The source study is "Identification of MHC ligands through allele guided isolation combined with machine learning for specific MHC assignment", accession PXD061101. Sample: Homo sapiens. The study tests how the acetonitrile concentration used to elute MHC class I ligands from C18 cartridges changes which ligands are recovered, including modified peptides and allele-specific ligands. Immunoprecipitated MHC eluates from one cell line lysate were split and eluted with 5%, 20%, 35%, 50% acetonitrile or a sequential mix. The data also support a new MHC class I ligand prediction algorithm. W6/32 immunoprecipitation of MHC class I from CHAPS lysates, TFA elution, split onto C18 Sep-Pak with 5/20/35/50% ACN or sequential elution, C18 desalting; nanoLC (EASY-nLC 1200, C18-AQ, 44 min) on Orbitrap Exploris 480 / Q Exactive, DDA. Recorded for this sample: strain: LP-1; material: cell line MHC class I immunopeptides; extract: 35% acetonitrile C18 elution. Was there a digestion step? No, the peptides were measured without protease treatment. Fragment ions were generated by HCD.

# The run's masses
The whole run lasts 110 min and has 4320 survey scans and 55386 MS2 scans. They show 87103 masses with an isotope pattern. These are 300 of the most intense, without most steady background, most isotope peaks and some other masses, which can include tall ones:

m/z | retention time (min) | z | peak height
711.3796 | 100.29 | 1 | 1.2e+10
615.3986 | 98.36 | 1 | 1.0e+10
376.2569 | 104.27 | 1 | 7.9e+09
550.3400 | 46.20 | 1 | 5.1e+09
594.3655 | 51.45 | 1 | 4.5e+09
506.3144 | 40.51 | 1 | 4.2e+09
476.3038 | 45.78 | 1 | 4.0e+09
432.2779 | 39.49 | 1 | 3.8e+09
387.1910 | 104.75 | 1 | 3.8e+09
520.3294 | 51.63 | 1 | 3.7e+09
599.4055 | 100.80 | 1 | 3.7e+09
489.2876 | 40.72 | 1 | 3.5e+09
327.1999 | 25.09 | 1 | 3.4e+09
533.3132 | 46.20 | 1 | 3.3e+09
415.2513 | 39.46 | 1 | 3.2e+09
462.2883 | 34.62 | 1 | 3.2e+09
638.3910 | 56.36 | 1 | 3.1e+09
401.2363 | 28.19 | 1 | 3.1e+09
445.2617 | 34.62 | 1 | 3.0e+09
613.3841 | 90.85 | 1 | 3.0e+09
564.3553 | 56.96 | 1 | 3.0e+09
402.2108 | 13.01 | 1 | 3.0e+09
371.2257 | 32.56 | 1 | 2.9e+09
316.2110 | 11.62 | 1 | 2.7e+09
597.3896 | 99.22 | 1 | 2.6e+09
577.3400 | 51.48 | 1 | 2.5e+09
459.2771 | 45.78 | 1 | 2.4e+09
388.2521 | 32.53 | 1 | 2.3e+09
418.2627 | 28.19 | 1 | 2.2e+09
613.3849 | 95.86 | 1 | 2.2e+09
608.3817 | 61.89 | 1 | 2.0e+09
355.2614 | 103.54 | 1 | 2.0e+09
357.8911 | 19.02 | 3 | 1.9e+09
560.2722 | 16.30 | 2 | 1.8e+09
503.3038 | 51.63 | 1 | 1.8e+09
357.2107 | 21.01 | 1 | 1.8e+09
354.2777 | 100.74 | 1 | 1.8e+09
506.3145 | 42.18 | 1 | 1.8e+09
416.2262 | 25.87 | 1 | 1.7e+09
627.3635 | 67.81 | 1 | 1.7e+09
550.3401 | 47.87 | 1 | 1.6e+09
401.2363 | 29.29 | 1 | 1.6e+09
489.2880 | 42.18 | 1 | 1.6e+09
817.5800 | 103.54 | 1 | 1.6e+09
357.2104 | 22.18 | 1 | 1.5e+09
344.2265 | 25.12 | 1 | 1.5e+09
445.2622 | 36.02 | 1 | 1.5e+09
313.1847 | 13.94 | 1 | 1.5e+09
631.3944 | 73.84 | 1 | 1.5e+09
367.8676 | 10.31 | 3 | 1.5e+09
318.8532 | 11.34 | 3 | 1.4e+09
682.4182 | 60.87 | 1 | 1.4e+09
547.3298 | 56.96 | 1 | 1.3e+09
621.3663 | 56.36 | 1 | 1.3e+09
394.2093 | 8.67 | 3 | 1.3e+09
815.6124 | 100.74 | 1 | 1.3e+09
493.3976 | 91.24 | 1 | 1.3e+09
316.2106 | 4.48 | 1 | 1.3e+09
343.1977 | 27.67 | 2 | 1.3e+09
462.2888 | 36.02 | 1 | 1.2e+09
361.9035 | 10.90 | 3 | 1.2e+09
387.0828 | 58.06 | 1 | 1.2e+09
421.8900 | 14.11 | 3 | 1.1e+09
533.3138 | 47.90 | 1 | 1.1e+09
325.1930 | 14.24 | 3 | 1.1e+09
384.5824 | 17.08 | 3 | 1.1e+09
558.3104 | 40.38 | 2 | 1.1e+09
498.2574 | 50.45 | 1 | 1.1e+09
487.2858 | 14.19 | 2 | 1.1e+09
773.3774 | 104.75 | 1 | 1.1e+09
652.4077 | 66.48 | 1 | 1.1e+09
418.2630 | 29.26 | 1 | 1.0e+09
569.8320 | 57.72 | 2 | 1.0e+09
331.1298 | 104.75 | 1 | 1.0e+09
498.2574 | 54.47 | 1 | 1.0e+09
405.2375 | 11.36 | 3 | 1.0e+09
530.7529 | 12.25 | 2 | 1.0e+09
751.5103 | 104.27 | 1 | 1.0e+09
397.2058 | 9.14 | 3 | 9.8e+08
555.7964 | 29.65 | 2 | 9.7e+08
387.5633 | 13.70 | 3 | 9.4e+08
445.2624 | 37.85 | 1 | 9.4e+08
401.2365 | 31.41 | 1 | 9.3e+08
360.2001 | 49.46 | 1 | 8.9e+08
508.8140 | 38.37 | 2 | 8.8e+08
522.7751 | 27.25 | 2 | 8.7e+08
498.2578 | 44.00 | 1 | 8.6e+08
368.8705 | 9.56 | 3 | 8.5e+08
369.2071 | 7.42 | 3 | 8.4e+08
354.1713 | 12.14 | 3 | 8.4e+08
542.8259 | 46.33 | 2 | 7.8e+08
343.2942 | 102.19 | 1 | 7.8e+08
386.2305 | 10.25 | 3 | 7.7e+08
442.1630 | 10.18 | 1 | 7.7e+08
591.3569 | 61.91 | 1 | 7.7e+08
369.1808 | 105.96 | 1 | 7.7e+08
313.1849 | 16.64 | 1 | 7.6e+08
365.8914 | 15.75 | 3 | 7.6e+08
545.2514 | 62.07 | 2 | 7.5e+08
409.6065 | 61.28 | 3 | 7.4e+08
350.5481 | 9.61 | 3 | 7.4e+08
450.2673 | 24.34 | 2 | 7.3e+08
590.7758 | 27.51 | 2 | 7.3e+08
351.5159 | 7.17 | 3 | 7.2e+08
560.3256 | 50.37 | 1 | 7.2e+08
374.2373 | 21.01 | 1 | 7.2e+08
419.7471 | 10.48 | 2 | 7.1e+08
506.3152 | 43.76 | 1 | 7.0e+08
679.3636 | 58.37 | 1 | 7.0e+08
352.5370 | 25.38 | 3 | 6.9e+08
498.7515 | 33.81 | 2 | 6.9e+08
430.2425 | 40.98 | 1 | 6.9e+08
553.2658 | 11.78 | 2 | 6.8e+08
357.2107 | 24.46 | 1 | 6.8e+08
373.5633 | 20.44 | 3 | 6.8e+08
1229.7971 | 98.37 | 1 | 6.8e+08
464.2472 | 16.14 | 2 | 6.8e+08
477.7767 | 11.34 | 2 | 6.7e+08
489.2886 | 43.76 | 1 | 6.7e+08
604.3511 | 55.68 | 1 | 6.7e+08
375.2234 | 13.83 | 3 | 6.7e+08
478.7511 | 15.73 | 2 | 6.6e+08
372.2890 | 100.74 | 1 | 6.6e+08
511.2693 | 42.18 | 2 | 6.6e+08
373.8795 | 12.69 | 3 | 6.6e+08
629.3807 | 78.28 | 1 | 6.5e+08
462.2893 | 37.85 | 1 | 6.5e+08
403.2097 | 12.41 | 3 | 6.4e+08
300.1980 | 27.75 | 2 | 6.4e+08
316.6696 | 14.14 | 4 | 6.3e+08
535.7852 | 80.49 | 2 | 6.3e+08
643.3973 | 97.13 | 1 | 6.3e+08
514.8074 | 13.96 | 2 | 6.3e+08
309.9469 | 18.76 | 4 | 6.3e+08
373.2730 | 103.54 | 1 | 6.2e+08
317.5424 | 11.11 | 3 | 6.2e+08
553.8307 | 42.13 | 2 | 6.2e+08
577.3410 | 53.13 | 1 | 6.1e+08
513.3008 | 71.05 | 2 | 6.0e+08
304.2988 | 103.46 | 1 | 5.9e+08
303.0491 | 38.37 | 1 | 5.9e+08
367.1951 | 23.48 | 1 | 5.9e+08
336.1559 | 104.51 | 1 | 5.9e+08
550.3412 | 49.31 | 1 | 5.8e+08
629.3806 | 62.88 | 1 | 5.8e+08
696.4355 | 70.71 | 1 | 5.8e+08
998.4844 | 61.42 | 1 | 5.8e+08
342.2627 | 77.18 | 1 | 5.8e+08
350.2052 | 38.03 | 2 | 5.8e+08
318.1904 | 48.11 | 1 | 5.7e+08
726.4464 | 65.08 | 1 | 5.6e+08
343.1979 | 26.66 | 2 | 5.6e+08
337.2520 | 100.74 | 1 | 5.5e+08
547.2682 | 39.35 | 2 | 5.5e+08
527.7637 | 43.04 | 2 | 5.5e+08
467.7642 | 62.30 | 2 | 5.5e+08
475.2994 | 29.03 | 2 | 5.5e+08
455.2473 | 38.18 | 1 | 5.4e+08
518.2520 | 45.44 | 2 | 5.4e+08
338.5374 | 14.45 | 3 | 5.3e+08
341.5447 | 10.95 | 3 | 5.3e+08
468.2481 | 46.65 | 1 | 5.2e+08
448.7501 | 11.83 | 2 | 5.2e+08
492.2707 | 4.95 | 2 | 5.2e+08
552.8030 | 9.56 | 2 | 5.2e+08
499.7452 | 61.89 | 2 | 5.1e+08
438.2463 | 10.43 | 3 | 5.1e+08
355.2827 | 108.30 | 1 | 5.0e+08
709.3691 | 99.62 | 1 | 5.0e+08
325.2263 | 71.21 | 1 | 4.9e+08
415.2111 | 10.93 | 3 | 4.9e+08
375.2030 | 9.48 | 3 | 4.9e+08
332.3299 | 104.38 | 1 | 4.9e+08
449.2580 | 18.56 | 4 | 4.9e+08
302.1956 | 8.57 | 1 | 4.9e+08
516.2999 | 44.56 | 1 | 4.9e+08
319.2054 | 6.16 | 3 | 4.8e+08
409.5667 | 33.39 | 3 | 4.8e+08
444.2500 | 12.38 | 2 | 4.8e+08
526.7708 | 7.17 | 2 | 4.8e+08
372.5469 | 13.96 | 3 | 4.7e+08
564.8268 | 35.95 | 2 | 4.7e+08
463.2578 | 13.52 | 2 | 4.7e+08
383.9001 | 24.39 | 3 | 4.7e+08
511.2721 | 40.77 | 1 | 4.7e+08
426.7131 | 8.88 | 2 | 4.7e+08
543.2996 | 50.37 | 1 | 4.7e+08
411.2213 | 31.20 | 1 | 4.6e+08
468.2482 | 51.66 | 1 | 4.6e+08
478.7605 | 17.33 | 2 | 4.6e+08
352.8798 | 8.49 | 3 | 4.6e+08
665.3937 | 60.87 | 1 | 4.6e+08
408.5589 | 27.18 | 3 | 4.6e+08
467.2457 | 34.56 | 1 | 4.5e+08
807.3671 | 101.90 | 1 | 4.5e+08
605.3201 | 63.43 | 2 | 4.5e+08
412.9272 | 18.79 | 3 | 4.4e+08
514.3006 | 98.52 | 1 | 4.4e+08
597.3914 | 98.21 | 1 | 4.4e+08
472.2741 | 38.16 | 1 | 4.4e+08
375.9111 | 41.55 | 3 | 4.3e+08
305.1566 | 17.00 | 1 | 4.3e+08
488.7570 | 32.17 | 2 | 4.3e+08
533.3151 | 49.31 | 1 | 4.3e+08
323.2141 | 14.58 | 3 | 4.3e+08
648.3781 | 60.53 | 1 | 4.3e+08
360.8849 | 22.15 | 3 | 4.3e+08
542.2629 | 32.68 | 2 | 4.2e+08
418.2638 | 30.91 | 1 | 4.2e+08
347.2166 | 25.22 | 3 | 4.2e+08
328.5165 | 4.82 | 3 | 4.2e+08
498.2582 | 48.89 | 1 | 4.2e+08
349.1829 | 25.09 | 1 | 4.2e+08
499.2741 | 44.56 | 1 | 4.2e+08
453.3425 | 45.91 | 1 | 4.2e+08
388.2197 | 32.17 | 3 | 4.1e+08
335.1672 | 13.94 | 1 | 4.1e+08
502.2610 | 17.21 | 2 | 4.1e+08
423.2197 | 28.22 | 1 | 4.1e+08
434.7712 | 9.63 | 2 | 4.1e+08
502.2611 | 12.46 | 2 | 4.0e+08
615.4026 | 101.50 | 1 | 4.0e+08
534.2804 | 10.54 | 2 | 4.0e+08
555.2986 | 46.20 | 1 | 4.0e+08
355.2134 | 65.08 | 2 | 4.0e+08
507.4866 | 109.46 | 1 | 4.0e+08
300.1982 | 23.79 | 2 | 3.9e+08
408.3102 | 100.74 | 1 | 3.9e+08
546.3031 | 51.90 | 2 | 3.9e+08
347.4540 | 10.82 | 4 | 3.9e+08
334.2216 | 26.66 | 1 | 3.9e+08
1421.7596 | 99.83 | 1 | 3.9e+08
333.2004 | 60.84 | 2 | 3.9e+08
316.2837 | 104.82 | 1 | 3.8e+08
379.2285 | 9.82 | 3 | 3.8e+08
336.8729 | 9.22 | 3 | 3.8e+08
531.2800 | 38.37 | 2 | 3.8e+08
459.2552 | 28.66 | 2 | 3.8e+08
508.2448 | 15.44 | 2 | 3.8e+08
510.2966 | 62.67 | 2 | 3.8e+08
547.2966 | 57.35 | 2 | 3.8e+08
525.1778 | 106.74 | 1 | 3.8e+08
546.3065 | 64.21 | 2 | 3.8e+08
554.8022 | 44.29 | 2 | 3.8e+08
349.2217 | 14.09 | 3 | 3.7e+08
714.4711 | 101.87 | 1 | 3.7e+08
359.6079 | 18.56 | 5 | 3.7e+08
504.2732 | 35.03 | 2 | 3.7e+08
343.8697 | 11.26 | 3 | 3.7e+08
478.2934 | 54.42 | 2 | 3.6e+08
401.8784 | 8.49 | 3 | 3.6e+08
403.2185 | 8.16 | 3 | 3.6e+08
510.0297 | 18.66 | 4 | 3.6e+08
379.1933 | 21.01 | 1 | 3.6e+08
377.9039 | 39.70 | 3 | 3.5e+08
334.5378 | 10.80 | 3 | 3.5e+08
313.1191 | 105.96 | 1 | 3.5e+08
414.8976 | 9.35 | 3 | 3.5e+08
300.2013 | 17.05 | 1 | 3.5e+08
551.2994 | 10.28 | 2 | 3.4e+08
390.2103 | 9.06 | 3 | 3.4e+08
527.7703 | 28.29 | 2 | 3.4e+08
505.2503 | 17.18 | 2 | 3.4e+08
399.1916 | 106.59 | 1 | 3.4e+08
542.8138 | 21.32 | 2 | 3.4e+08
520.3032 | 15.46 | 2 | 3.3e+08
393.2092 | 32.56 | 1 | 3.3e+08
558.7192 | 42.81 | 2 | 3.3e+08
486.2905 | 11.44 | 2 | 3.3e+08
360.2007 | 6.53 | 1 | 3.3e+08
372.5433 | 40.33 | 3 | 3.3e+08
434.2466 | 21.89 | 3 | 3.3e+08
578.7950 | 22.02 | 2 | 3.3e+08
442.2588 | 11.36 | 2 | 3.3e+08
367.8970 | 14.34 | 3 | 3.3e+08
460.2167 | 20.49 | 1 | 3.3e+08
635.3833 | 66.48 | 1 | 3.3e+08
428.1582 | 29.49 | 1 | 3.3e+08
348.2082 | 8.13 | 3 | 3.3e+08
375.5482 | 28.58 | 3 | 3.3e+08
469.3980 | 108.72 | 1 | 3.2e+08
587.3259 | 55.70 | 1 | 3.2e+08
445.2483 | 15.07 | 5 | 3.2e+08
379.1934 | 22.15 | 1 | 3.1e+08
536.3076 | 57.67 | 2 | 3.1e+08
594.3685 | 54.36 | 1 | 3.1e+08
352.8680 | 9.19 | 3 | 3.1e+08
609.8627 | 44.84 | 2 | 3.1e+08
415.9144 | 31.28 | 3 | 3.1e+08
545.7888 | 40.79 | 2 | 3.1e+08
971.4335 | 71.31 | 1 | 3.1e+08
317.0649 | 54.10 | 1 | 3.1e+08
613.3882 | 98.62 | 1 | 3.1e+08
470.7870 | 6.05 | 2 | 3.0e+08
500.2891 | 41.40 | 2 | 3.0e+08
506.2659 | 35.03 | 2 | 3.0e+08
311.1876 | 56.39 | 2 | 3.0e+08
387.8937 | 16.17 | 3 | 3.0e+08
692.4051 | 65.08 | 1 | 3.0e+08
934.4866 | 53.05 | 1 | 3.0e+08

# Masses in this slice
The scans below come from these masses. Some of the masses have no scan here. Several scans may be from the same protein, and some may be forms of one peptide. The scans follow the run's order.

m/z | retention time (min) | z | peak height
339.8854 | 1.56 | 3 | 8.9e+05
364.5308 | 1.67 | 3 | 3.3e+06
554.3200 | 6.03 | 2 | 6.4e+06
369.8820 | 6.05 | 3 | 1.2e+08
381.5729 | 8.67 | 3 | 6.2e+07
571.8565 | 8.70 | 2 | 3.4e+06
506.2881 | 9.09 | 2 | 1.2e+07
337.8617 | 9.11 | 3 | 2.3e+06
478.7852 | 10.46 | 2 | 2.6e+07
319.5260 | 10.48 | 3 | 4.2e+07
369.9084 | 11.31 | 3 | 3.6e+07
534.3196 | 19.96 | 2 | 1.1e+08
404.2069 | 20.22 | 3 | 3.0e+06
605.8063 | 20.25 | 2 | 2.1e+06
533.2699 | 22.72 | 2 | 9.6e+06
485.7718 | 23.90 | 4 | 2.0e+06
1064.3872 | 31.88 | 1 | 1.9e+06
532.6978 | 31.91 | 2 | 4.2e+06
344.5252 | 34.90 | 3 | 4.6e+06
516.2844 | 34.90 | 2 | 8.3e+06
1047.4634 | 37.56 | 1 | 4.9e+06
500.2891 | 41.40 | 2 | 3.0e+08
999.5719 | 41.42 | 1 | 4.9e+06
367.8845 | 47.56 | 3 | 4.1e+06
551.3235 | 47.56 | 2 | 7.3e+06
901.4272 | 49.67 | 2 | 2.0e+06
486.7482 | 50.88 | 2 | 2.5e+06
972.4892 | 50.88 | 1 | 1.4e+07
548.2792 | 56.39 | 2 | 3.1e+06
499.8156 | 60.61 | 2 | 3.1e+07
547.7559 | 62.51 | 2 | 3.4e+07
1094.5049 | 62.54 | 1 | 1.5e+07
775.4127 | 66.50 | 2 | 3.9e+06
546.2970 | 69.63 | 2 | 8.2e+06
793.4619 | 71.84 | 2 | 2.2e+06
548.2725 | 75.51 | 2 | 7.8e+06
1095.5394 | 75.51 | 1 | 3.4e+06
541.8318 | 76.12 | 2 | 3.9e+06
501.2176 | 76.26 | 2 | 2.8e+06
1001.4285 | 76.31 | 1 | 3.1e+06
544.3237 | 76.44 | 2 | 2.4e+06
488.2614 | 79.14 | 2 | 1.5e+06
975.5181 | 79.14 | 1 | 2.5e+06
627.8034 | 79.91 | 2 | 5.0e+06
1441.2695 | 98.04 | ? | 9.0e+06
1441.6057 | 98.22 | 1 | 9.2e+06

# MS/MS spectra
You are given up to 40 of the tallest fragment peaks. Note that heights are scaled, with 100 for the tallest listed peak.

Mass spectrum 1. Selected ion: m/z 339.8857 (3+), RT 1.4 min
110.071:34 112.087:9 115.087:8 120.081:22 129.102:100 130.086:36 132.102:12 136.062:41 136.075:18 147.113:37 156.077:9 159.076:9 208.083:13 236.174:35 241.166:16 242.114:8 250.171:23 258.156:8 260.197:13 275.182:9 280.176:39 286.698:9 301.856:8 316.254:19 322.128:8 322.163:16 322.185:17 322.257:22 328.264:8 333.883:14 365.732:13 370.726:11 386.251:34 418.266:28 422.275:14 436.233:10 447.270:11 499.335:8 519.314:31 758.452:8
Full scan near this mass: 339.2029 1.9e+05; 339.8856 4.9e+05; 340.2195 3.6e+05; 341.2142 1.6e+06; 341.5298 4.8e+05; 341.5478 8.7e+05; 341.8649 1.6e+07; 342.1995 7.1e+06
ID: RTKLTSALK (confident)
Source protein: Interferon-induced protein with tetratricopeptide repeats 5 (IFIT5, Q13325)
Peak identities:
112.087: Imm-R-NH3
129.102: y1-H2O
130.086: y1-NH3
147.113: y1
241.166: b4-H2O^2+
250.171: b4^2+
258.156: b2
260.197: y2
333.883: parent-H2O^3+
370.726: b7-H2O^2+
386.251: b3
418.266: y4
499.335: b4
519.314: y5
758.452: b7

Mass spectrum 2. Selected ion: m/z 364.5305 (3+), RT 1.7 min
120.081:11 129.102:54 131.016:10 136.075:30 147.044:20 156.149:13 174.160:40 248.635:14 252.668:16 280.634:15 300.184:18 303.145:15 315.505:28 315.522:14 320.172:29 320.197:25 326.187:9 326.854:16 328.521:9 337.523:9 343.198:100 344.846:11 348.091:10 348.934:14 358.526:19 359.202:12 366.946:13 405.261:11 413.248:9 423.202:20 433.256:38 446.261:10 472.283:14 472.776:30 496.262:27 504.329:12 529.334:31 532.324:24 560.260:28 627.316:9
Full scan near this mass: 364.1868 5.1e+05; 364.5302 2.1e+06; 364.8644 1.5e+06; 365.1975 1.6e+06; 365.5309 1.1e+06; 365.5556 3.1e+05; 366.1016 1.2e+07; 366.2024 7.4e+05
ID: YRLVHRTM[Oxidation] (confident)
Source protein: Rhophilin-1 (RHPN1, Q8TCX5)
Peak identities:
136.075: Imm-Y
248.635: y4-CH4SO^2+
280.634: y4^2+
303.145: b2-NH3
320.172: b2
326.187: b5-H2O^2+
343.198: parent-CH4SO^3+
358.526: parent-H2O^3+
359.202: y3-CH4SO
405.261: a3
413.248: b6^2+
423.202: y3
433.256: b3
496.262: y4-CH4SO
504.329: a4
532.324: b4
560.260: y4

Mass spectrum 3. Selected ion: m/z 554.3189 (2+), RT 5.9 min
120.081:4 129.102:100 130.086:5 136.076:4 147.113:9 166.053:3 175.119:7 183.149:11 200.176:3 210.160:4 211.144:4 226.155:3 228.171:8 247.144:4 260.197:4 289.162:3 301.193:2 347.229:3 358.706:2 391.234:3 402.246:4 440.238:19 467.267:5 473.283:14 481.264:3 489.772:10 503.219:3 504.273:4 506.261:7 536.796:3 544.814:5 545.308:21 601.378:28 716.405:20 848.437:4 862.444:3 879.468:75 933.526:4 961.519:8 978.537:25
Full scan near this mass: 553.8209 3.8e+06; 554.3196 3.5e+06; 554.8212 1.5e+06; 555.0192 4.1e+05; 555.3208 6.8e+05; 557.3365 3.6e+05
ID: RSKNQFSLK (fairly confident)
Source protein: Immunoglobulin heavy variable 4-30-2 (IGHV4-30-2, A0A087WSY4)
Peak identities:
120.081: Imm-F
129.102: y1-H2O
130.086: y1-NH3
147.113: y1
260.197: y2
347.229: y3
481.264: b8^2+
545.308: parent-H2O^2+
848.437: b7
933.526: a8
961.519: b8

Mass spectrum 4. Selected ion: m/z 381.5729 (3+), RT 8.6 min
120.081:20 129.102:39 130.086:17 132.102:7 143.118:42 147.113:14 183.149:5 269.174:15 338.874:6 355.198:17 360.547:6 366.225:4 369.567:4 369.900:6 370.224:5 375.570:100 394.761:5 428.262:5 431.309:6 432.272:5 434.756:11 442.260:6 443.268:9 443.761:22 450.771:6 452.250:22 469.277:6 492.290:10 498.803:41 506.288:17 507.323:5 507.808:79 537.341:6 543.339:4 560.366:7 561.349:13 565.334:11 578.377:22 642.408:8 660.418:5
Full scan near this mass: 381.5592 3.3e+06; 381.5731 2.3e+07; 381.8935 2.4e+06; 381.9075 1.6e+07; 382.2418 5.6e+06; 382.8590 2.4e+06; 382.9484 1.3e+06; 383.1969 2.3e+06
ID: KEPPIFRKK (confident)
Source protein: Titin (TTN, Q8WZ42)
Peak identities:
120.081: Imm-F
129.102: y1-H2O
130.086: y1-NH3
147.113: y1
338.874: y8^3+
355.198: b3
375.570: parent-H2O^3+
394.761: y6^2+
431.309: y3
432.272: int. FRK
434.756: b7^2+
452.250: b4
498.803: b8^2+
507.808: y8^2+
537.341: a5
560.366: y4-H2O
561.349: y4-NH3
565.334: b5
578.377: y4
642.408: int. PIFRK

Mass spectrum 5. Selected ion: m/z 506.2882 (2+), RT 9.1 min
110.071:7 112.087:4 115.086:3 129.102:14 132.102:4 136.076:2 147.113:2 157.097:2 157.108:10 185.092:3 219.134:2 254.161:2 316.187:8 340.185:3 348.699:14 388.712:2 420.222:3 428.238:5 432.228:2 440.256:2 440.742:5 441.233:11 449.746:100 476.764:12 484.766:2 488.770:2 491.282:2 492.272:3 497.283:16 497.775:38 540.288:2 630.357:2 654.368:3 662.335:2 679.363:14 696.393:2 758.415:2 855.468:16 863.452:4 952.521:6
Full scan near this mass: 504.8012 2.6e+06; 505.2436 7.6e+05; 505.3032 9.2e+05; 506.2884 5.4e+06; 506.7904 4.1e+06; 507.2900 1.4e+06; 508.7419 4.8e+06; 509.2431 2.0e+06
ID: RPQSARPSI (confident)
Source protein: Erbin (ERBIN, Q96RT1)
Peak identities:
112.087: Imm-R-NH3
132.102: y1
157.097: int. PS-CO
185.092: int. PS
219.134: y2
254.161: b2
316.187: y3
340.185: b6-NH3^2+
348.699: b6^2+
388.712: b7-NH3^2+
428.238: y8^2+
432.228: b8-NH3^2+
440.742: b8^2+
497.283: parent-H2O^2+
497.775: parent-NH3^2+
540.288: b5
630.357: y6
679.363: b6-NH3
696.393: b6
758.415: y7
855.468: y8
863.452: b8-NH3

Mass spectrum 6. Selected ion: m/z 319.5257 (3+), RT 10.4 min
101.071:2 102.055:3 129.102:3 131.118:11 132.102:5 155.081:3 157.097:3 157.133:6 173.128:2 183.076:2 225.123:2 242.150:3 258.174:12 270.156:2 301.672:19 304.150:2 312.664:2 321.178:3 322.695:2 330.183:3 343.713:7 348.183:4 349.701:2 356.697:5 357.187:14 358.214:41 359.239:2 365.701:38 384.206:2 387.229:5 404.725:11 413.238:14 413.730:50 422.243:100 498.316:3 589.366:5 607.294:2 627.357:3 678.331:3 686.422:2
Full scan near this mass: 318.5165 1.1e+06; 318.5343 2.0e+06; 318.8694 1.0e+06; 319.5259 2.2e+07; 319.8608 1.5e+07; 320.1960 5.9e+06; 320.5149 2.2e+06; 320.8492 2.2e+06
ID: LQAERRAL (confident)
Source protein: NELL2-interacting cell ontogeny regulator 1 (NICOL1, Q5BLP8)
Peak identities:
101.071: Imm-Q
102.055: Imm-E
132.102: y1
225.123: b2-NH3
242.150: b2
258.174: y4^2+
322.695: y5^2+
349.701: y6-NH3^2+
357.187: int. AER
358.214: y6^2+
359.239: y3
404.725: b7-NH3^2+
413.238: b7^2+
413.730: y7-NH3^2+
422.243: y7^2+
498.316: y4-NH3
627.357: y5-NH3

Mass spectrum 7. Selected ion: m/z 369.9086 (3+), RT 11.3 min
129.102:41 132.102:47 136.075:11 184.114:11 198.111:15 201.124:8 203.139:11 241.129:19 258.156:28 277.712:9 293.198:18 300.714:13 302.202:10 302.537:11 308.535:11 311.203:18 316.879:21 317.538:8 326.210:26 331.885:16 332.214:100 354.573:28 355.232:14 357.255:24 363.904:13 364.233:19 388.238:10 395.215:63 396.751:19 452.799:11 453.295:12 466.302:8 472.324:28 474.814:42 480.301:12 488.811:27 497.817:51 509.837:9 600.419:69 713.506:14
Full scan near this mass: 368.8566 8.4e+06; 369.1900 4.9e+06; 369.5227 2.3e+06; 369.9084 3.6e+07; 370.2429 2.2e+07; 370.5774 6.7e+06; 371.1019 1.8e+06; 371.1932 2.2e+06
ID: TRHLKRLAL (confident)
Source protein: Transmembrane protein 192 (TMEM192, Q8IY95)
Peak identities:
132.102: y1
198.111: b3^2+
203.139: y2
241.129: b2-NH3
258.156: b2
300.714: y5^2+
357.255: y6^2+
363.904: parent-H2O^3+
364.233: parent-NH3^3+
388.238: b6-NH3^2+
395.215: b3
396.751: b6^2+
453.295: b7^2+
472.324: y4
480.301: b8-NH3^2+
488.811: b8^2+
600.419: y5
713.506: y6

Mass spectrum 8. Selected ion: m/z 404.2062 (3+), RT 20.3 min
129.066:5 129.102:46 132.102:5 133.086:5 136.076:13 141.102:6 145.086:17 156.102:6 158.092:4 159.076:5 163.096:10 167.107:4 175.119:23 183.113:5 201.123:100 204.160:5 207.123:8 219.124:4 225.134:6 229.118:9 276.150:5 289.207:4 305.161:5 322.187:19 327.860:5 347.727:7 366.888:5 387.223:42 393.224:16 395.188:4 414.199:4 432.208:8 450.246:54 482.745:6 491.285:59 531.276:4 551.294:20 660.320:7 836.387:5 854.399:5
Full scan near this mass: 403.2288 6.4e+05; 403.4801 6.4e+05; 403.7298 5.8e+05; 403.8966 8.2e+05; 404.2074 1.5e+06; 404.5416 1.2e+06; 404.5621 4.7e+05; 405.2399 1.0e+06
ID: DIKSSETGAFR (confident)
Source protein: BRCA1-A complex subunit RAP80 (UIMC1, Q96RL1)
Peak identities:
129.066: int. GA
158.092: y1-NH3
159.076: int. TG
175.119: y1
201.123: a2
229.118: b2
276.150: y5^2+
305.161: y2-NH3
322.187: y2
393.224: y3
432.208: int. KSSE
450.246: y4
482.745: y9-H2O^2+
531.276: b5
551.294: y5
660.320: b6
836.387: y8-H2O
854.399: y8

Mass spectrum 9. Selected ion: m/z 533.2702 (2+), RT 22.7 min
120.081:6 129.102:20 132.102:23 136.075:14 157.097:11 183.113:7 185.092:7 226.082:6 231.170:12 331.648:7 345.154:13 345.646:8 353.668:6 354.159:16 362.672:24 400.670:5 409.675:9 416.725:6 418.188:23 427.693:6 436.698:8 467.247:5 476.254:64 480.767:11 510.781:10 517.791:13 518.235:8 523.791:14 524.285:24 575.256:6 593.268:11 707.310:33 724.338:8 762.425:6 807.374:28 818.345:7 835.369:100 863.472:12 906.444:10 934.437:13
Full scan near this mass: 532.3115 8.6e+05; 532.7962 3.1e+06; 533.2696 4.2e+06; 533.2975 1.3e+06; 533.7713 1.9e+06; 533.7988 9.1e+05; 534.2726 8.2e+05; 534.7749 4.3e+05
ID: ERYSGNQVL (confident)
Source protein: Rap guanine nucleotide exchange factor 6 (RAPGEF6, Q8TEU7)
Peak identities:
132.102: y1
136.075: Imm-Y
231.170: y2
345.154: b6-H2O^2+
345.646: b6-NH3^2+
354.159: b6^2+
409.675: b7-NH3^2+
418.188: b7^2+
518.235: b4-H2O
575.256: b5-H2O
593.268: b5
707.310: b6
807.374: a7
818.345: b7-NH3
835.369: b7
906.444: a8
934.437: b8

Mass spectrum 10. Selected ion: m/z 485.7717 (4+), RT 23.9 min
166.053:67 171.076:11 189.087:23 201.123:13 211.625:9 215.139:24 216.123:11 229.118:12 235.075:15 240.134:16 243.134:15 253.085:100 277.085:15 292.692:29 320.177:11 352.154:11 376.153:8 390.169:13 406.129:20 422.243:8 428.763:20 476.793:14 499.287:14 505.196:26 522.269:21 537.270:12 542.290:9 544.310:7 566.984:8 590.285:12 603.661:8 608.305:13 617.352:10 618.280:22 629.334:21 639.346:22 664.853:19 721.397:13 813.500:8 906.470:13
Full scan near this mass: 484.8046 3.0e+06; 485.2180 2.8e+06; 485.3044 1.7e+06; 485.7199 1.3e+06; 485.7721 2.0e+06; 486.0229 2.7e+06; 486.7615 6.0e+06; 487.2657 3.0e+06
ID: LEKQIATLHAQVADM[Oxidation]KK (confident)
Source protein: Myosin-9 (MYH9, P35579)
Peak identities:
211.625: y3^2+
215.139: a2
243.134: b2
422.243: y3
499.287: b4
522.269: y9^2+
537.270: y4
544.310: y5-CH4SO
608.305: y5
617.352: b11^2+
629.334: y11^2+
664.853: y12^2+
721.397: y13^2+
906.470: y8

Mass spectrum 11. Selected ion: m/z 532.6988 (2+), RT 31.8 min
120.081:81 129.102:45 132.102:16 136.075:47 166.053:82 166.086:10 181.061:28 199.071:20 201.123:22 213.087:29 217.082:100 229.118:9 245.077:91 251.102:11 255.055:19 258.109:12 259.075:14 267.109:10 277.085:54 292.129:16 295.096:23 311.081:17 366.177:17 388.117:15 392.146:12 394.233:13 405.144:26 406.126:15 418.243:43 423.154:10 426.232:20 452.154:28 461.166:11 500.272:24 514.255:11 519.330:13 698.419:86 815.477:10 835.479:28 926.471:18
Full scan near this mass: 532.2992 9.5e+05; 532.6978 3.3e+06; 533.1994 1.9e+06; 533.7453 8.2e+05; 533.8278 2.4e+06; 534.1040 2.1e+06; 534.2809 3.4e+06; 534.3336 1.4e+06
ID: DEFSYQEM[Oxidation] (confident)
Source protein: Spermidine synthase (SRM, P19623)
Peak identities:
120.081: Imm-F
136.075: Imm-Y
166.053: y1
217.082: a2
245.077: b2
251.102: int. SY
258.109: int. QE
277.085: y2-H2O
292.129: int. YQ
295.096: y2
392.146: b3
405.144: y3-H2O
406.126: y3-NH3
423.154: y3
461.166: b4-H2O

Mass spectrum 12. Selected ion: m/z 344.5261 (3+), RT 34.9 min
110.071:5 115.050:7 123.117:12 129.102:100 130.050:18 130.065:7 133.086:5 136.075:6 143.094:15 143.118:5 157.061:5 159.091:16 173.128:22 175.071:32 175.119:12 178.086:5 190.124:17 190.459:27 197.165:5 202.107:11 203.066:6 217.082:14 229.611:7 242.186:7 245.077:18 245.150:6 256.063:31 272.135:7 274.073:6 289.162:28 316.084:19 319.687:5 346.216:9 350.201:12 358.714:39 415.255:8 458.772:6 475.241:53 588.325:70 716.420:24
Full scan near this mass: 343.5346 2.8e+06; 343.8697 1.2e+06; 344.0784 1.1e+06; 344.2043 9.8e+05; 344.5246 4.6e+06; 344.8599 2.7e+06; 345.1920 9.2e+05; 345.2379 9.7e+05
ID: DSIKIWNR (confident)
Source protein: WD repeat-containing protein 3 (WDR3, Q9UNX4)
Peak identities:
159.091: Imm-W
175.071: a2
175.119: y1
203.066: b2
229.611: y3-NH3^2+
242.186: int. IK
272.135: y2-NH3
289.162: y2
350.201: y5-NH3^2+
358.714: y5^2+
415.255: y6^2+
458.772: y7^2+
475.241: y3
588.325: y4
716.420: y5

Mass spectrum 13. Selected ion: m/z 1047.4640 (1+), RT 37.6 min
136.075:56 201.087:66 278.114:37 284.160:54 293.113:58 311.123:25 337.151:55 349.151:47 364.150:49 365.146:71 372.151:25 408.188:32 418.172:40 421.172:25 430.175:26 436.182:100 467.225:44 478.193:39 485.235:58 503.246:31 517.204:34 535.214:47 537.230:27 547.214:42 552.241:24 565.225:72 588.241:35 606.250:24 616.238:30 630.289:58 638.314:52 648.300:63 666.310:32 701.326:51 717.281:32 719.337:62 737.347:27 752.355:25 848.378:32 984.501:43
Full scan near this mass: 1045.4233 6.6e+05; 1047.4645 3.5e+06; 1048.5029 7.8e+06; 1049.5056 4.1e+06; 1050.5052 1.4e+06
ID: STISGGYAEY (fairly confident)
Source protein: Quinone oxidoreductase (CRYZ, Q08257)
Peak identities:
136.075: Imm-Y
278.114: int. GGY
293.113: y2-H2O
311.123: y2
349.151: int. GGYA
364.150: y3-H2O
365.146: int. SGGY
421.172: int. GYAE
485.235: b6-H2O
503.246: b6
638.314: a7
648.300: b7-H2O
666.310: b7
719.337: b8-H2O
737.347: b8
848.378: b9-H2O

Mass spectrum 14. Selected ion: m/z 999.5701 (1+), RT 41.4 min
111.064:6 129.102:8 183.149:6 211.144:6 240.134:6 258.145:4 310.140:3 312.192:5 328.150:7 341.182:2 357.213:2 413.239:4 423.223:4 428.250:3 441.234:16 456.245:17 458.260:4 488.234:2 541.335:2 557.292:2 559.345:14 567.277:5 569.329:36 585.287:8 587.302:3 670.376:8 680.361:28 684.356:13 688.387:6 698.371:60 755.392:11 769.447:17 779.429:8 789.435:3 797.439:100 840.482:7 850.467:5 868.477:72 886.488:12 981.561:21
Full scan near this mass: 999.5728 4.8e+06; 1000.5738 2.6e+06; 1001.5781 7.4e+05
ID: LPTEKEVAL (confident)
Source protein: Microtubule-associated protein 4 (MAP4, P27816)
Peak identities:
183.149: a2
211.144: b2
240.134: int. EK-H2O
258.145: int. EK
310.140: int. PTE-H2O
312.192: b3
328.150: int. PTE
357.213: int. KEV
413.239: y4-H2O
423.223: b4-H2O
428.250: int. KEVA
441.234: b4
456.245: int. PTEK
488.234: int. TEKE
541.335: y5-H2O
559.345: y5
569.329: b5
585.287: int. PTEKE
670.376: y6-H2O
680.361: b6-H2O
684.356: int. PTEKEV
688.387: y6
698.371: b6
769.447: a7
779.429: b7-H2O
789.435: y7
797.439: b7
840.482: a8
850.467: b8-H2O
868.477: b8
886.488: y8
981.561: parent-H2O

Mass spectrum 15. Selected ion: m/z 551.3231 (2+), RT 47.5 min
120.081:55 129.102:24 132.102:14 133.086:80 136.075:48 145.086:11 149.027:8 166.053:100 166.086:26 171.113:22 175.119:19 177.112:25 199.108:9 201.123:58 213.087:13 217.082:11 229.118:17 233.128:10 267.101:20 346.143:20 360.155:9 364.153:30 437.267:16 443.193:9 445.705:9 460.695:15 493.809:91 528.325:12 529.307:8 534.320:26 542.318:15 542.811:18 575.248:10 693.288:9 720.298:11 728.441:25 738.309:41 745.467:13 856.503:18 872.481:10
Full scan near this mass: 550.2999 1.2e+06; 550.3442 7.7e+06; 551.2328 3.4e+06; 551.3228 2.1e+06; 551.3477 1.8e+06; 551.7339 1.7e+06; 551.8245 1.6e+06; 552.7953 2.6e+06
ID: DIQSILRTR (confident)
Source protein: Ladinin-1 (LAD1, O00515)
Peak identities:
175.119: y1
201.123: a2
229.118: b2
437.267: y7^2+
493.809: y8^2+
528.325: y4-NH3
542.318: parent-H2O^2+
542.811: parent-NH3^2+
728.441: y6-NH3
745.467: y6
856.503: y7-NH3

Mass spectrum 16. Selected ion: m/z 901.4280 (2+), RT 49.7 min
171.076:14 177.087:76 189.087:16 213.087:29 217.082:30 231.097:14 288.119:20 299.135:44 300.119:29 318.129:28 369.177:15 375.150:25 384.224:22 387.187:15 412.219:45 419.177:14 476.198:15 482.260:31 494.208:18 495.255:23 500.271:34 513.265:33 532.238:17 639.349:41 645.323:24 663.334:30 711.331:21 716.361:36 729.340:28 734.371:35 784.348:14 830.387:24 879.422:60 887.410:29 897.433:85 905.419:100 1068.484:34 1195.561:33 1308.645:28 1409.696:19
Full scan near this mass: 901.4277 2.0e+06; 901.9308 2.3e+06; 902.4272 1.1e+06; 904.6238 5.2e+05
ID: EEKIYAYPSNITSETG (confident)
Source protein: Transmembrane protein 192 (TMEM192, Q8IY95)
Peak identities:
171.076: int. TS-H2O
177.087: y2
189.087: int. TS
217.082: int. SE
231.097: a2
288.119: y3-H2O
299.135: int. PSN
300.119: int. TSE-H2O
318.129: int. TSE
369.177: b3-H2O
375.150: y4-H2O
387.187: b3
412.219: int. PSNI
419.177: int. TSET
476.198: y5-H2O
482.260: b4-H2O
494.208: y5
500.271: b4
513.265: int. PSNIT
645.323: b5-H2O
663.334: b5
716.361: b6-H2O
734.371: b6
879.422: b7-H2O
887.410: y9-H2O
897.433: b7
905.419: y9
1068.484: y10
1195.561: b10
1308.645: b11
1409.696: b12

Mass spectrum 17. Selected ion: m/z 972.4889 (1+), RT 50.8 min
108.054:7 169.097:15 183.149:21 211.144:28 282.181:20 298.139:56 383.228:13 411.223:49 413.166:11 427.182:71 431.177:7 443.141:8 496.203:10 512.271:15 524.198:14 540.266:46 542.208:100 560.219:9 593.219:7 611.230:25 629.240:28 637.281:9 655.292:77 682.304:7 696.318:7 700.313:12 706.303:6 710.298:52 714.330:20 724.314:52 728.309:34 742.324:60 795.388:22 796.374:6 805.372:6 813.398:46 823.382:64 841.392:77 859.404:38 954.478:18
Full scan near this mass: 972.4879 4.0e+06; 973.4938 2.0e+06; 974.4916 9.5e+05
ID: LPAEEDSVL (confident)
Source protein: Microtubule-associated protein 4 (MAP4, P27816)
Peak identities:
169.097: int. PA
183.149: a2
211.144: b2
282.181: b3
298.139: int. PAE
383.228: a4
411.223: b4
427.182: int. PAEE
431.177: int. EDSV
512.271: a5
540.266: b5
542.208: int. PAEED
629.240: int. PAEEDS
637.281: b6-H2O
655.292: b6
714.330: a7
724.314: b7-H2O
742.324: b7
813.398: a8
823.382: b8-H2O
841.392: b8
859.404: y8
954.478: parent-H2O

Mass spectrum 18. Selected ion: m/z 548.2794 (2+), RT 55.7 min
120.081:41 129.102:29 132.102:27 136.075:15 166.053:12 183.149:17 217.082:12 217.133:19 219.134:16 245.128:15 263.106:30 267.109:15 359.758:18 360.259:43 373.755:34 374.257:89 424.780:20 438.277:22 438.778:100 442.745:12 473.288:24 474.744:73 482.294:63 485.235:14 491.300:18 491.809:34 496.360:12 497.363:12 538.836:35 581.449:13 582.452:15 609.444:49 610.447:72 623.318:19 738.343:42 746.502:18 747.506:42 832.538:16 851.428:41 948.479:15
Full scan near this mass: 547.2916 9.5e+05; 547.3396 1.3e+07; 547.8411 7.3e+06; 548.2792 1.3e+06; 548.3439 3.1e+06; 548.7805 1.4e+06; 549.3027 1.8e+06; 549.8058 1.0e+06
ID: FPLDLRTSM[Oxidation] (confident)
Source protein: AMP deaminase 2 (AMPD2, Q01433)
Peak identities:
120.081: Imm-F
166.053: y1
217.133: a2
245.128: b2
442.745: y8-CH4SO^2+
474.744: y8^2+
623.318: y5
738.343: y6
851.428: y7
948.479: y8

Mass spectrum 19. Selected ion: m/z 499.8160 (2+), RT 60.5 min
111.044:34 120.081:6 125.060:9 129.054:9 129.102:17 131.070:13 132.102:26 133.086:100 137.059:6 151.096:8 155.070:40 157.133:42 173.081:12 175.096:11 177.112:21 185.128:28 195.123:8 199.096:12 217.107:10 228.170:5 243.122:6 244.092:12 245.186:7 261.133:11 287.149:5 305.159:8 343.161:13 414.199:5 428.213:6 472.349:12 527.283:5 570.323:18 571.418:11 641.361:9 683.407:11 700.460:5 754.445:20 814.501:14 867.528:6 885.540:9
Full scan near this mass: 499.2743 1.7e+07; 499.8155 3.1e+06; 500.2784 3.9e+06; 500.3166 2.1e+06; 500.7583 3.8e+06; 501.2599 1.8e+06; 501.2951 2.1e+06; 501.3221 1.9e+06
ID: LANEVKVLL (confident)
Source protein: Myosin-9 (MYH9, P35579)
Peak identities:
132.102: y1
157.133: a2
185.128: b2
245.186: y2
343.161: int. NEV
414.199: int. ANEV
428.213: b4
472.349: y4
527.283: b5
571.418: y5
700.460: y6
754.445: b7
814.501: y7
867.528: b8
885.540: y8

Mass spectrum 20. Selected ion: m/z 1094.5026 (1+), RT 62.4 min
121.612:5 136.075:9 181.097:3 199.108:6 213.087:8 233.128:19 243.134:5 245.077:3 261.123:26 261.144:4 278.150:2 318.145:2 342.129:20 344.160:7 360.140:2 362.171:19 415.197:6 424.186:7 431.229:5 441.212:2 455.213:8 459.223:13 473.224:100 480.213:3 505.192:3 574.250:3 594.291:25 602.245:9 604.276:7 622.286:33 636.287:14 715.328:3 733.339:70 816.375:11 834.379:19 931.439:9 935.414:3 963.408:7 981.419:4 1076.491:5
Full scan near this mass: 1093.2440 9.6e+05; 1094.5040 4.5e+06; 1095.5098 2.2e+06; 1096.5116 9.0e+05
ID: YPTPYPDEL (confident)
Source protein: Erbin (ERBIN, Q96RT1)
Peak identities:
136.075: Imm-Y
181.097: int. PT-H2O
199.108: int. PT
213.087: int. PD
233.128: a2
243.134: y2-H2O
245.077: int. DE
261.123: b2
261.144: y2
342.129: int. PDE
362.171: b3
431.229: a4
441.212: b4-H2O
455.213: y4-H2O
459.223: b4
473.224: y4
505.192: int. YPDE
594.291: a5
602.245: int. PYPDE
604.276: b5-H2O
622.286: b5
636.287: y5
715.328: y6-H2O
733.339: y6
816.375: y7-H2O
931.439: y8
935.414: a8
963.408: b8
1076.491: parent-H2O

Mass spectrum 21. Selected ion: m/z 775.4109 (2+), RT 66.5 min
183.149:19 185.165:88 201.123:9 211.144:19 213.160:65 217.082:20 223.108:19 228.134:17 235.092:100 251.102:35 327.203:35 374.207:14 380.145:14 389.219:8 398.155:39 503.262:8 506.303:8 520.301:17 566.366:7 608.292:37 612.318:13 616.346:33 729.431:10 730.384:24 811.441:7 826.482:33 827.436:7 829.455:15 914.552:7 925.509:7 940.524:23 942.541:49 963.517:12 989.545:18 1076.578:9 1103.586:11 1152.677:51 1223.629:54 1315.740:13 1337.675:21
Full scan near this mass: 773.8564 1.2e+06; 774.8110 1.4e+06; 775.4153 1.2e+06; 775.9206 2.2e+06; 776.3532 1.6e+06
ID: VINPYKNLPIYSE (fairly confident)
Source protein: Myosin-9 (MYH9, P35579) (or a close relative)
Peak identities:
183.149: int. LP-CO
185.165: a2
211.144: int. LP
213.160: b2
217.082: y2-H2O
223.108: int. YS-CO
228.134: int. IN
235.092: y2
251.102: int. YS
327.203: b3
374.207: int. PIY
380.145: y3-H2O
389.219: int. PYK
398.155: y3
503.262: int. NPYK
520.301: b9^2+
608.292: y5
612.318: y10^2+
616.346: int. PYKNL
811.441: b7-H2O
829.455: b7
914.552: a8
925.509: b8-NH3
942.541: b8
963.517: y8
1152.677: b10
1223.629: y10
1315.740: b11
1337.675: y11

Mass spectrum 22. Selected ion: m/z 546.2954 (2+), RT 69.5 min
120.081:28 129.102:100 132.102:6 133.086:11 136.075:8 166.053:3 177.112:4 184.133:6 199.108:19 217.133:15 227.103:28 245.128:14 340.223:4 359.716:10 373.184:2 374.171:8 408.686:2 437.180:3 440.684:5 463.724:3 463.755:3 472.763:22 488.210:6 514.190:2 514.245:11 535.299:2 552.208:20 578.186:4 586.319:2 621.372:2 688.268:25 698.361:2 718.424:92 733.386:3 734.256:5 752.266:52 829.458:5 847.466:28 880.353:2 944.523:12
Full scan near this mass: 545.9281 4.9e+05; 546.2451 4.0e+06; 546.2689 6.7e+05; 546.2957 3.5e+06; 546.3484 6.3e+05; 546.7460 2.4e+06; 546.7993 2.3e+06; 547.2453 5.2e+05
ID: FPEPGRLYL (confident)
Source protein: Transmembrane protein 192 (TMEM192, Q8IY95)
Peak identities:
120.081: Imm-F
132.102: y1
136.075: Imm-Y
199.108: int. PE-CO
217.133: a2
227.103: int. PE
245.128: b2
359.716: y6^2+
374.171: b3
463.755: y8-H2O^2+
472.763: y8^2+
621.372: y5
718.424: y6
829.458: y7-H2O
847.466: y7
944.523: y8

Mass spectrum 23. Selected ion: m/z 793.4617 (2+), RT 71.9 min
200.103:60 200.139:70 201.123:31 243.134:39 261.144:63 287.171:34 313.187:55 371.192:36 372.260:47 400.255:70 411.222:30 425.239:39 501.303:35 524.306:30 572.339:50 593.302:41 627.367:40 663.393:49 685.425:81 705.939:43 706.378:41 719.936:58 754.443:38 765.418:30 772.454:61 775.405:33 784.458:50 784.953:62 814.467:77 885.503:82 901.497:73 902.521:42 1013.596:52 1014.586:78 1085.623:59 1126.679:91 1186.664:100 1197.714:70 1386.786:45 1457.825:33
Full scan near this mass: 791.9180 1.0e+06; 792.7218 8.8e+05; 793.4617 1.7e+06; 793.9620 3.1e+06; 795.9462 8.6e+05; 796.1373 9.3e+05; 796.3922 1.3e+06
ID: KASITALEAKIAQLE (confident)
Source protein: Myosin-9 (MYH9, P35579)
Peak identities:
200.103: int. AQ
200.139: b2
201.123: int. SI
243.134: y2-H2O
261.144: y2
287.171: b3
313.187: int. IAQ
371.192: y3-H2O
372.260: a4
400.255: b4
501.303: b5
572.339: b6
663.393: b13^2+
685.425: b7
719.936: b14^2+
754.443: y7-H2O
772.454: y7
784.458: parent-H2O^2+
784.953: parent-NH3^2+
814.467: b8
885.503: b9
901.497: y8
1013.596: b10
1014.586: y9
1085.623: y10
1126.679: b11
1186.664: y11
1197.714: b12
1386.786: y13
1457.825: y14

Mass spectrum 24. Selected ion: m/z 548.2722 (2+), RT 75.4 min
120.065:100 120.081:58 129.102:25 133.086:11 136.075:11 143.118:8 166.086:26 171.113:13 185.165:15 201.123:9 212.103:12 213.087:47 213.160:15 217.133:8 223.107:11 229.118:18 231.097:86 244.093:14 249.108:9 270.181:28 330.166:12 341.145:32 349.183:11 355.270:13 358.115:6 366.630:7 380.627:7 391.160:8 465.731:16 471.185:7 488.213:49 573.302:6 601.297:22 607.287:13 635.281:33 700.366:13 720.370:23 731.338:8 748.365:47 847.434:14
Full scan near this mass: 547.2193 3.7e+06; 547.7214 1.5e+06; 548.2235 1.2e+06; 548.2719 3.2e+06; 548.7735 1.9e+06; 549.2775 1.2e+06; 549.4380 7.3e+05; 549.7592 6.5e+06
ID: FPNEFIVET (fairly confident)
Source protein: Integral membrane protein 2A (ITM2A, O43736)
Peak identities:
120.065: y1
120.081: Imm-F
185.165: int. IV-CO
201.123: int. VE-CO
212.103: int. PN
213.160: int. IV
217.133: a2
229.118: int. VE
231.097: y2-H2O
244.093: int. NE
249.108: y2
330.166: y3-H2O
341.145: int. PNE
391.160: int. NEF
471.185: b4-NH3
488.213: b4
601.297: int. PNEFI
607.287: a5
635.281: b5
700.366: int. PNEFIV
720.370: a6
731.338: b6-NH3
748.365: b6
847.434: b7

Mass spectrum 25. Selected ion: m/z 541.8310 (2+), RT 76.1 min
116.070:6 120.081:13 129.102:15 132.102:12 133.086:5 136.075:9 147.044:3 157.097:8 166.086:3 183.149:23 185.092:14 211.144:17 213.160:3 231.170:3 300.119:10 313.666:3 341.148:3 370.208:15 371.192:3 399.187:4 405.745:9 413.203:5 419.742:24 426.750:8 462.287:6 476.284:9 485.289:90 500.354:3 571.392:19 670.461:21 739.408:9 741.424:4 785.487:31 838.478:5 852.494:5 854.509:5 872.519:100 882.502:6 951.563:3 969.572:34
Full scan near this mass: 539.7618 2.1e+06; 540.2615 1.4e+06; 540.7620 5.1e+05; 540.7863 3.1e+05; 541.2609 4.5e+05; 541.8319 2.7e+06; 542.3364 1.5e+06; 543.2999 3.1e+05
ID: LPSDVARLVL (confident)
Source protein: Protein NPAT (NPAT, Q14207)
Peak identities:
132.102: y1
157.097: int. PS-CO
183.149: a2
185.092: int. PS
211.144: b2
213.160: y2-H2O
231.170: y2
300.119: int. PSD
370.208: b7^2+
399.187: int. PSDV
413.203: b4
426.750: b8^2+
476.284: b9^2+
485.289: y9^2+
500.354: y4
571.392: y5
670.461: y6
739.408: b7
785.487: y7
852.494: b8
854.509: y8-H2O
872.519: y8
951.563: b9
969.572: y9

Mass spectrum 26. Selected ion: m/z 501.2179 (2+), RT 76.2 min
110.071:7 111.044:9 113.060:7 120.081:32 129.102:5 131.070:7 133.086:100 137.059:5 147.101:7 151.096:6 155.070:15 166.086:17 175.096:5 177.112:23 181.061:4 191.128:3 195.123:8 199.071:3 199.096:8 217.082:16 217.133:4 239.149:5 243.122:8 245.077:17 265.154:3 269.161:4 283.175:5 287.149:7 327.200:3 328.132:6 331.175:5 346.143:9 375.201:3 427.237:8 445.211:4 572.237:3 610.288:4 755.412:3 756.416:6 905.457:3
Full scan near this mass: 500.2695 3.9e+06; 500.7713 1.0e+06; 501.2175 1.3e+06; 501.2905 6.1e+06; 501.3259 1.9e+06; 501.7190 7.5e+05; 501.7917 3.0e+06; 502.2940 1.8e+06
ID: DEFPTM[Oxidation]VF (confident)
Source protein: Transcription factor p65 (RELA, Q04206)
Peak identities:
120.081: Imm-F
166.086: y1
217.082: a2
245.077: b2
265.154: y2
328.132: int. PTM[Oxidation]-H2O
346.143: int. PTM[Oxidation]
445.211: int. PTM[Oxidation]V
572.237: b5-H2O
610.288: y5

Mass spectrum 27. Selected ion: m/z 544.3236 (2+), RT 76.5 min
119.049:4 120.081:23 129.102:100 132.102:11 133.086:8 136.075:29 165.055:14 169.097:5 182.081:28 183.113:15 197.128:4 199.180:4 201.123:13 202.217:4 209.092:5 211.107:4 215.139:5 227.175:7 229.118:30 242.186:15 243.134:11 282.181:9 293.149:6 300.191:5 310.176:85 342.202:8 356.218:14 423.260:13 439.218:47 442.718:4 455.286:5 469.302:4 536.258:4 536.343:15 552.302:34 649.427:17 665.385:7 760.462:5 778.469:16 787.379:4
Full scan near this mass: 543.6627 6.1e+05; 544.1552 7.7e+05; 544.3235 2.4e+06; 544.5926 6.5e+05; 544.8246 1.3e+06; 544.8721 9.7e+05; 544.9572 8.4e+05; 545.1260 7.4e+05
ID: [Gln->pyro-Glu]-QVLDLLKYL (confident)
Source protein: Serine-protein kinase ATM (ATM, Q13315)
Peak identities:
132.102: y1
136.075: Imm-Y
183.113: a2
211.107: b2
342.202: int. LDL
423.260: y3
439.218: b4
455.286: int. LDLL
536.343: y4
552.302: b5
649.427: y5
665.385: b6

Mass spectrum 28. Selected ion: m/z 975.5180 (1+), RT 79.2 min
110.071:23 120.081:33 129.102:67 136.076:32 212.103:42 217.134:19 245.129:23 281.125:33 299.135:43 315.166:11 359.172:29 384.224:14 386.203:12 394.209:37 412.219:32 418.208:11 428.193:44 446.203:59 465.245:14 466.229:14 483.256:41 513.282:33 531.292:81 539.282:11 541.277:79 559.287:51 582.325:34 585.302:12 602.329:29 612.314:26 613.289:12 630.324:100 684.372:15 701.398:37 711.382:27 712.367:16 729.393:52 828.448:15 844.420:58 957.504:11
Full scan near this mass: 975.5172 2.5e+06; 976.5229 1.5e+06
ID: FPNSIAVDL (confident)
Source protein: HEAT repeat-containing protein 3 (HEATR3, Q7Z4Q2)
Peak identities:
120.081: Imm-F
212.103: int. PN
217.134: a2
245.129: b2
281.125: int. PNS-H2O
299.135: int. PNS
315.166: int. NSI
359.172: b3
386.203: int. NSIA
412.219: int. PNSI
418.208: a4
428.193: b4-H2O
446.203: b4
483.256: int. PNSIA
531.292: a5
541.277: b5-H2O
559.287: b5
582.325: int. PNSIAV
602.329: a6
612.314: b6-H2O
630.324: b6
701.398: a7
711.382: b7-H2O
712.367: b7-NH3
729.393: b7
828.448: y8
844.420: b8
957.504: parent-H2O

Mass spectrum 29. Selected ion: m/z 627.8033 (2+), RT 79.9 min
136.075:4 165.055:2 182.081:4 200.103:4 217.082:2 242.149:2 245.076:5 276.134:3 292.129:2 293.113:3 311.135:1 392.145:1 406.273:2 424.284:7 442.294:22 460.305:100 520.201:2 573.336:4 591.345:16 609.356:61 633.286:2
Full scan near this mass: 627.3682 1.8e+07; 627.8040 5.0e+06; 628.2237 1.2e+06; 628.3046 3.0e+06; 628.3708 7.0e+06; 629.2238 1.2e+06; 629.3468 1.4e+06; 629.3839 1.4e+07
ID: DEFQLLQAQY (fairly confident)
Source protein: TLE family member 5 (TLE5, Q08117)
Peak identities:
136.075: Imm-Y
182.081: y1
217.082: a2
245.076: b2
292.129: y2-H2O
293.113: y2-NH3
392.145: b3
520.201: b4
633.286: b5

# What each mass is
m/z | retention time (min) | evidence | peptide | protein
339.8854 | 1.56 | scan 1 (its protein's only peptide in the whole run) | RTKLTSALK | IFIT5 (rests on one peptide)
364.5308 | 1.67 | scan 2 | YRLVHRTM[Oxidation] | RHPN1
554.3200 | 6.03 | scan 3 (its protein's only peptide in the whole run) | RSKNQFSLK | IGHV4-30-2 (rests on one peptide)
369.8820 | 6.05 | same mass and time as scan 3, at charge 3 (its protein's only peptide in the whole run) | RSKNQFSLK | IGHV4-30-2 (rests on one peptide)
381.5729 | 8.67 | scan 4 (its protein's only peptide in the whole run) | KEPPIFRKK | TTN (rests on one peptide)
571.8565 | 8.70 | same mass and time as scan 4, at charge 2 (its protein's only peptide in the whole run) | KEPPIFRKK | TTN (rests on one peptide)
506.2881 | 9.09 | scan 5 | RPQSARPSI | ERBIN
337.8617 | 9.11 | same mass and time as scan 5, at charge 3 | RPQSARPSI | ERBIN
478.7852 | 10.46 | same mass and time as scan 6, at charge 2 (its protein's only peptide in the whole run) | LQAERRAL | NICOL1 (rests on one peptide)
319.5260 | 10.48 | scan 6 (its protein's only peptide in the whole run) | LQAERRAL | NICOL1 (rests on one peptide)
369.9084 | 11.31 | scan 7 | TRHLKRLAL | TMEM192
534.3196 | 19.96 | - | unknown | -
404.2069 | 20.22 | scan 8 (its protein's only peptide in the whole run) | DIKSSETGAFR | UIMC1 (rests on one peptide)
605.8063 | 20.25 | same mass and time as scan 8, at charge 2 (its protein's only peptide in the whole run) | DIKSSETGAFR | UIMC1 (rests on one peptide)
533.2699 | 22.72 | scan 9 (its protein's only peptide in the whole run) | ERYSGNQVL | RAPGEF6 (rests on one peptide)
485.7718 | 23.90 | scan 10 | LEKQIATLHAQVADM[Oxidation]KK | MYH9
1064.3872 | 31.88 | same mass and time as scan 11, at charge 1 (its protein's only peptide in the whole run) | DEFSYQEM[Oxidation] | SRM (rests on one peptide)
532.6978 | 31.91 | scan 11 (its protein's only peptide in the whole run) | DEFSYQEM[Oxidation] | SRM (rests on one peptide)
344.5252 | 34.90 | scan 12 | DSIKIWNR | WDR3
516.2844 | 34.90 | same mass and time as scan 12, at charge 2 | DSIKIWNR | WDR3
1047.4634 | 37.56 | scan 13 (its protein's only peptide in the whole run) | STISGGYAEY | CRYZ (rests on one peptide)
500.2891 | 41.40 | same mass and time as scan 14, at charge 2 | LPTEKEVAL | MAP4
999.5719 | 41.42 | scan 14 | LPTEKEVAL | MAP4
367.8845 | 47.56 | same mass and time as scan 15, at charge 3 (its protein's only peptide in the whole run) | DIQSILRTR | LAD1 (rests on one peptide)
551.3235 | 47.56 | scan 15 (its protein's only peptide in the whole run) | DIQSILRTR | LAD1 (rests on one peptide)
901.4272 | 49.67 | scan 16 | EEKIYAYPSNITSETG | TMEM192
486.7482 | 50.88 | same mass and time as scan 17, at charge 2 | LPAEEDSVL | MAP4
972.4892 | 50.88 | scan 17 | LPAEEDSVL | MAP4
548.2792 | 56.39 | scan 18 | FPLDLRTSM[Oxidation] | AMPD2
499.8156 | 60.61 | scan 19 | LANEVKVLL | MYH9
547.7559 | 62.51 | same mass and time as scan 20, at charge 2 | YPTPYPDEL | ERBIN
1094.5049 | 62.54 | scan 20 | YPTPYPDEL | ERBIN
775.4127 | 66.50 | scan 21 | VINPYKNLPIYSE | MYH9 (or a close relative)
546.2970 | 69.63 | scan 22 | FPEPGRLYL | TMEM192
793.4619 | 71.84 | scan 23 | KASITALEAKIAQLE | MYH9
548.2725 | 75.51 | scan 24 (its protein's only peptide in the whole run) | FPNEFIVET | ITM2A (rests on one peptide)
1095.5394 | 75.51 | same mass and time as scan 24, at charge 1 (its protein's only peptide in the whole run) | FPNEFIVET | ITM2A (rests on one peptide)
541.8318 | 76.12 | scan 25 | LPSDVARLVL | NPAT
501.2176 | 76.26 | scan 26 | DEFPTM[Oxidation]VF | RELA
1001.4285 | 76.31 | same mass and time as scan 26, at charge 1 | DEFPTM[Oxidation]VF | RELA
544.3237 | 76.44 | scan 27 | [Gln->pyro-Glu]-QVLDLLKYL | ATM
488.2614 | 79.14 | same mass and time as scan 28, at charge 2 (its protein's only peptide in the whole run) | FPNSIAVDL | HEATR3 (rests on one peptide)
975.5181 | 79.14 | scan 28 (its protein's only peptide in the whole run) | FPNSIAVDL | HEATR3 (rests on one peptide)
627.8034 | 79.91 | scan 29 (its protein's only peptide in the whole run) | DEFQLLQAQY | TLE5 (rests on one peptide)
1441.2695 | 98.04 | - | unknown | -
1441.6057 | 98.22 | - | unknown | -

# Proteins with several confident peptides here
- Scans 5 and 20: 2 peptides of Erbin (ERBIN, Q96RT1). These scans cover residues 483-491 and 1141-1149 of its 1412 residues.
- Scans 7, 16 and 22: 3 peptides of Transmembrane protein 192 (TMEM192, Q8IY95). These scans cover residues 133-141, 161-169 and 209-224 of its 271 residues.
- Scans 10, 19, 21 and 23: 4 peptides of Myosin-9 (MYH9, P35579). These scans cover residues 120-132, 1229-1237, 1355-1371 and 1806-1820 of its 1960 residues. 1 of the peptides could also come from a close relative.
- Scans 14 and 17: 2 peptides of Microtubule-associated protein 4 (MAP4, P27816). These scans cover residues 308-316 and 637-645 of its 1152 residues.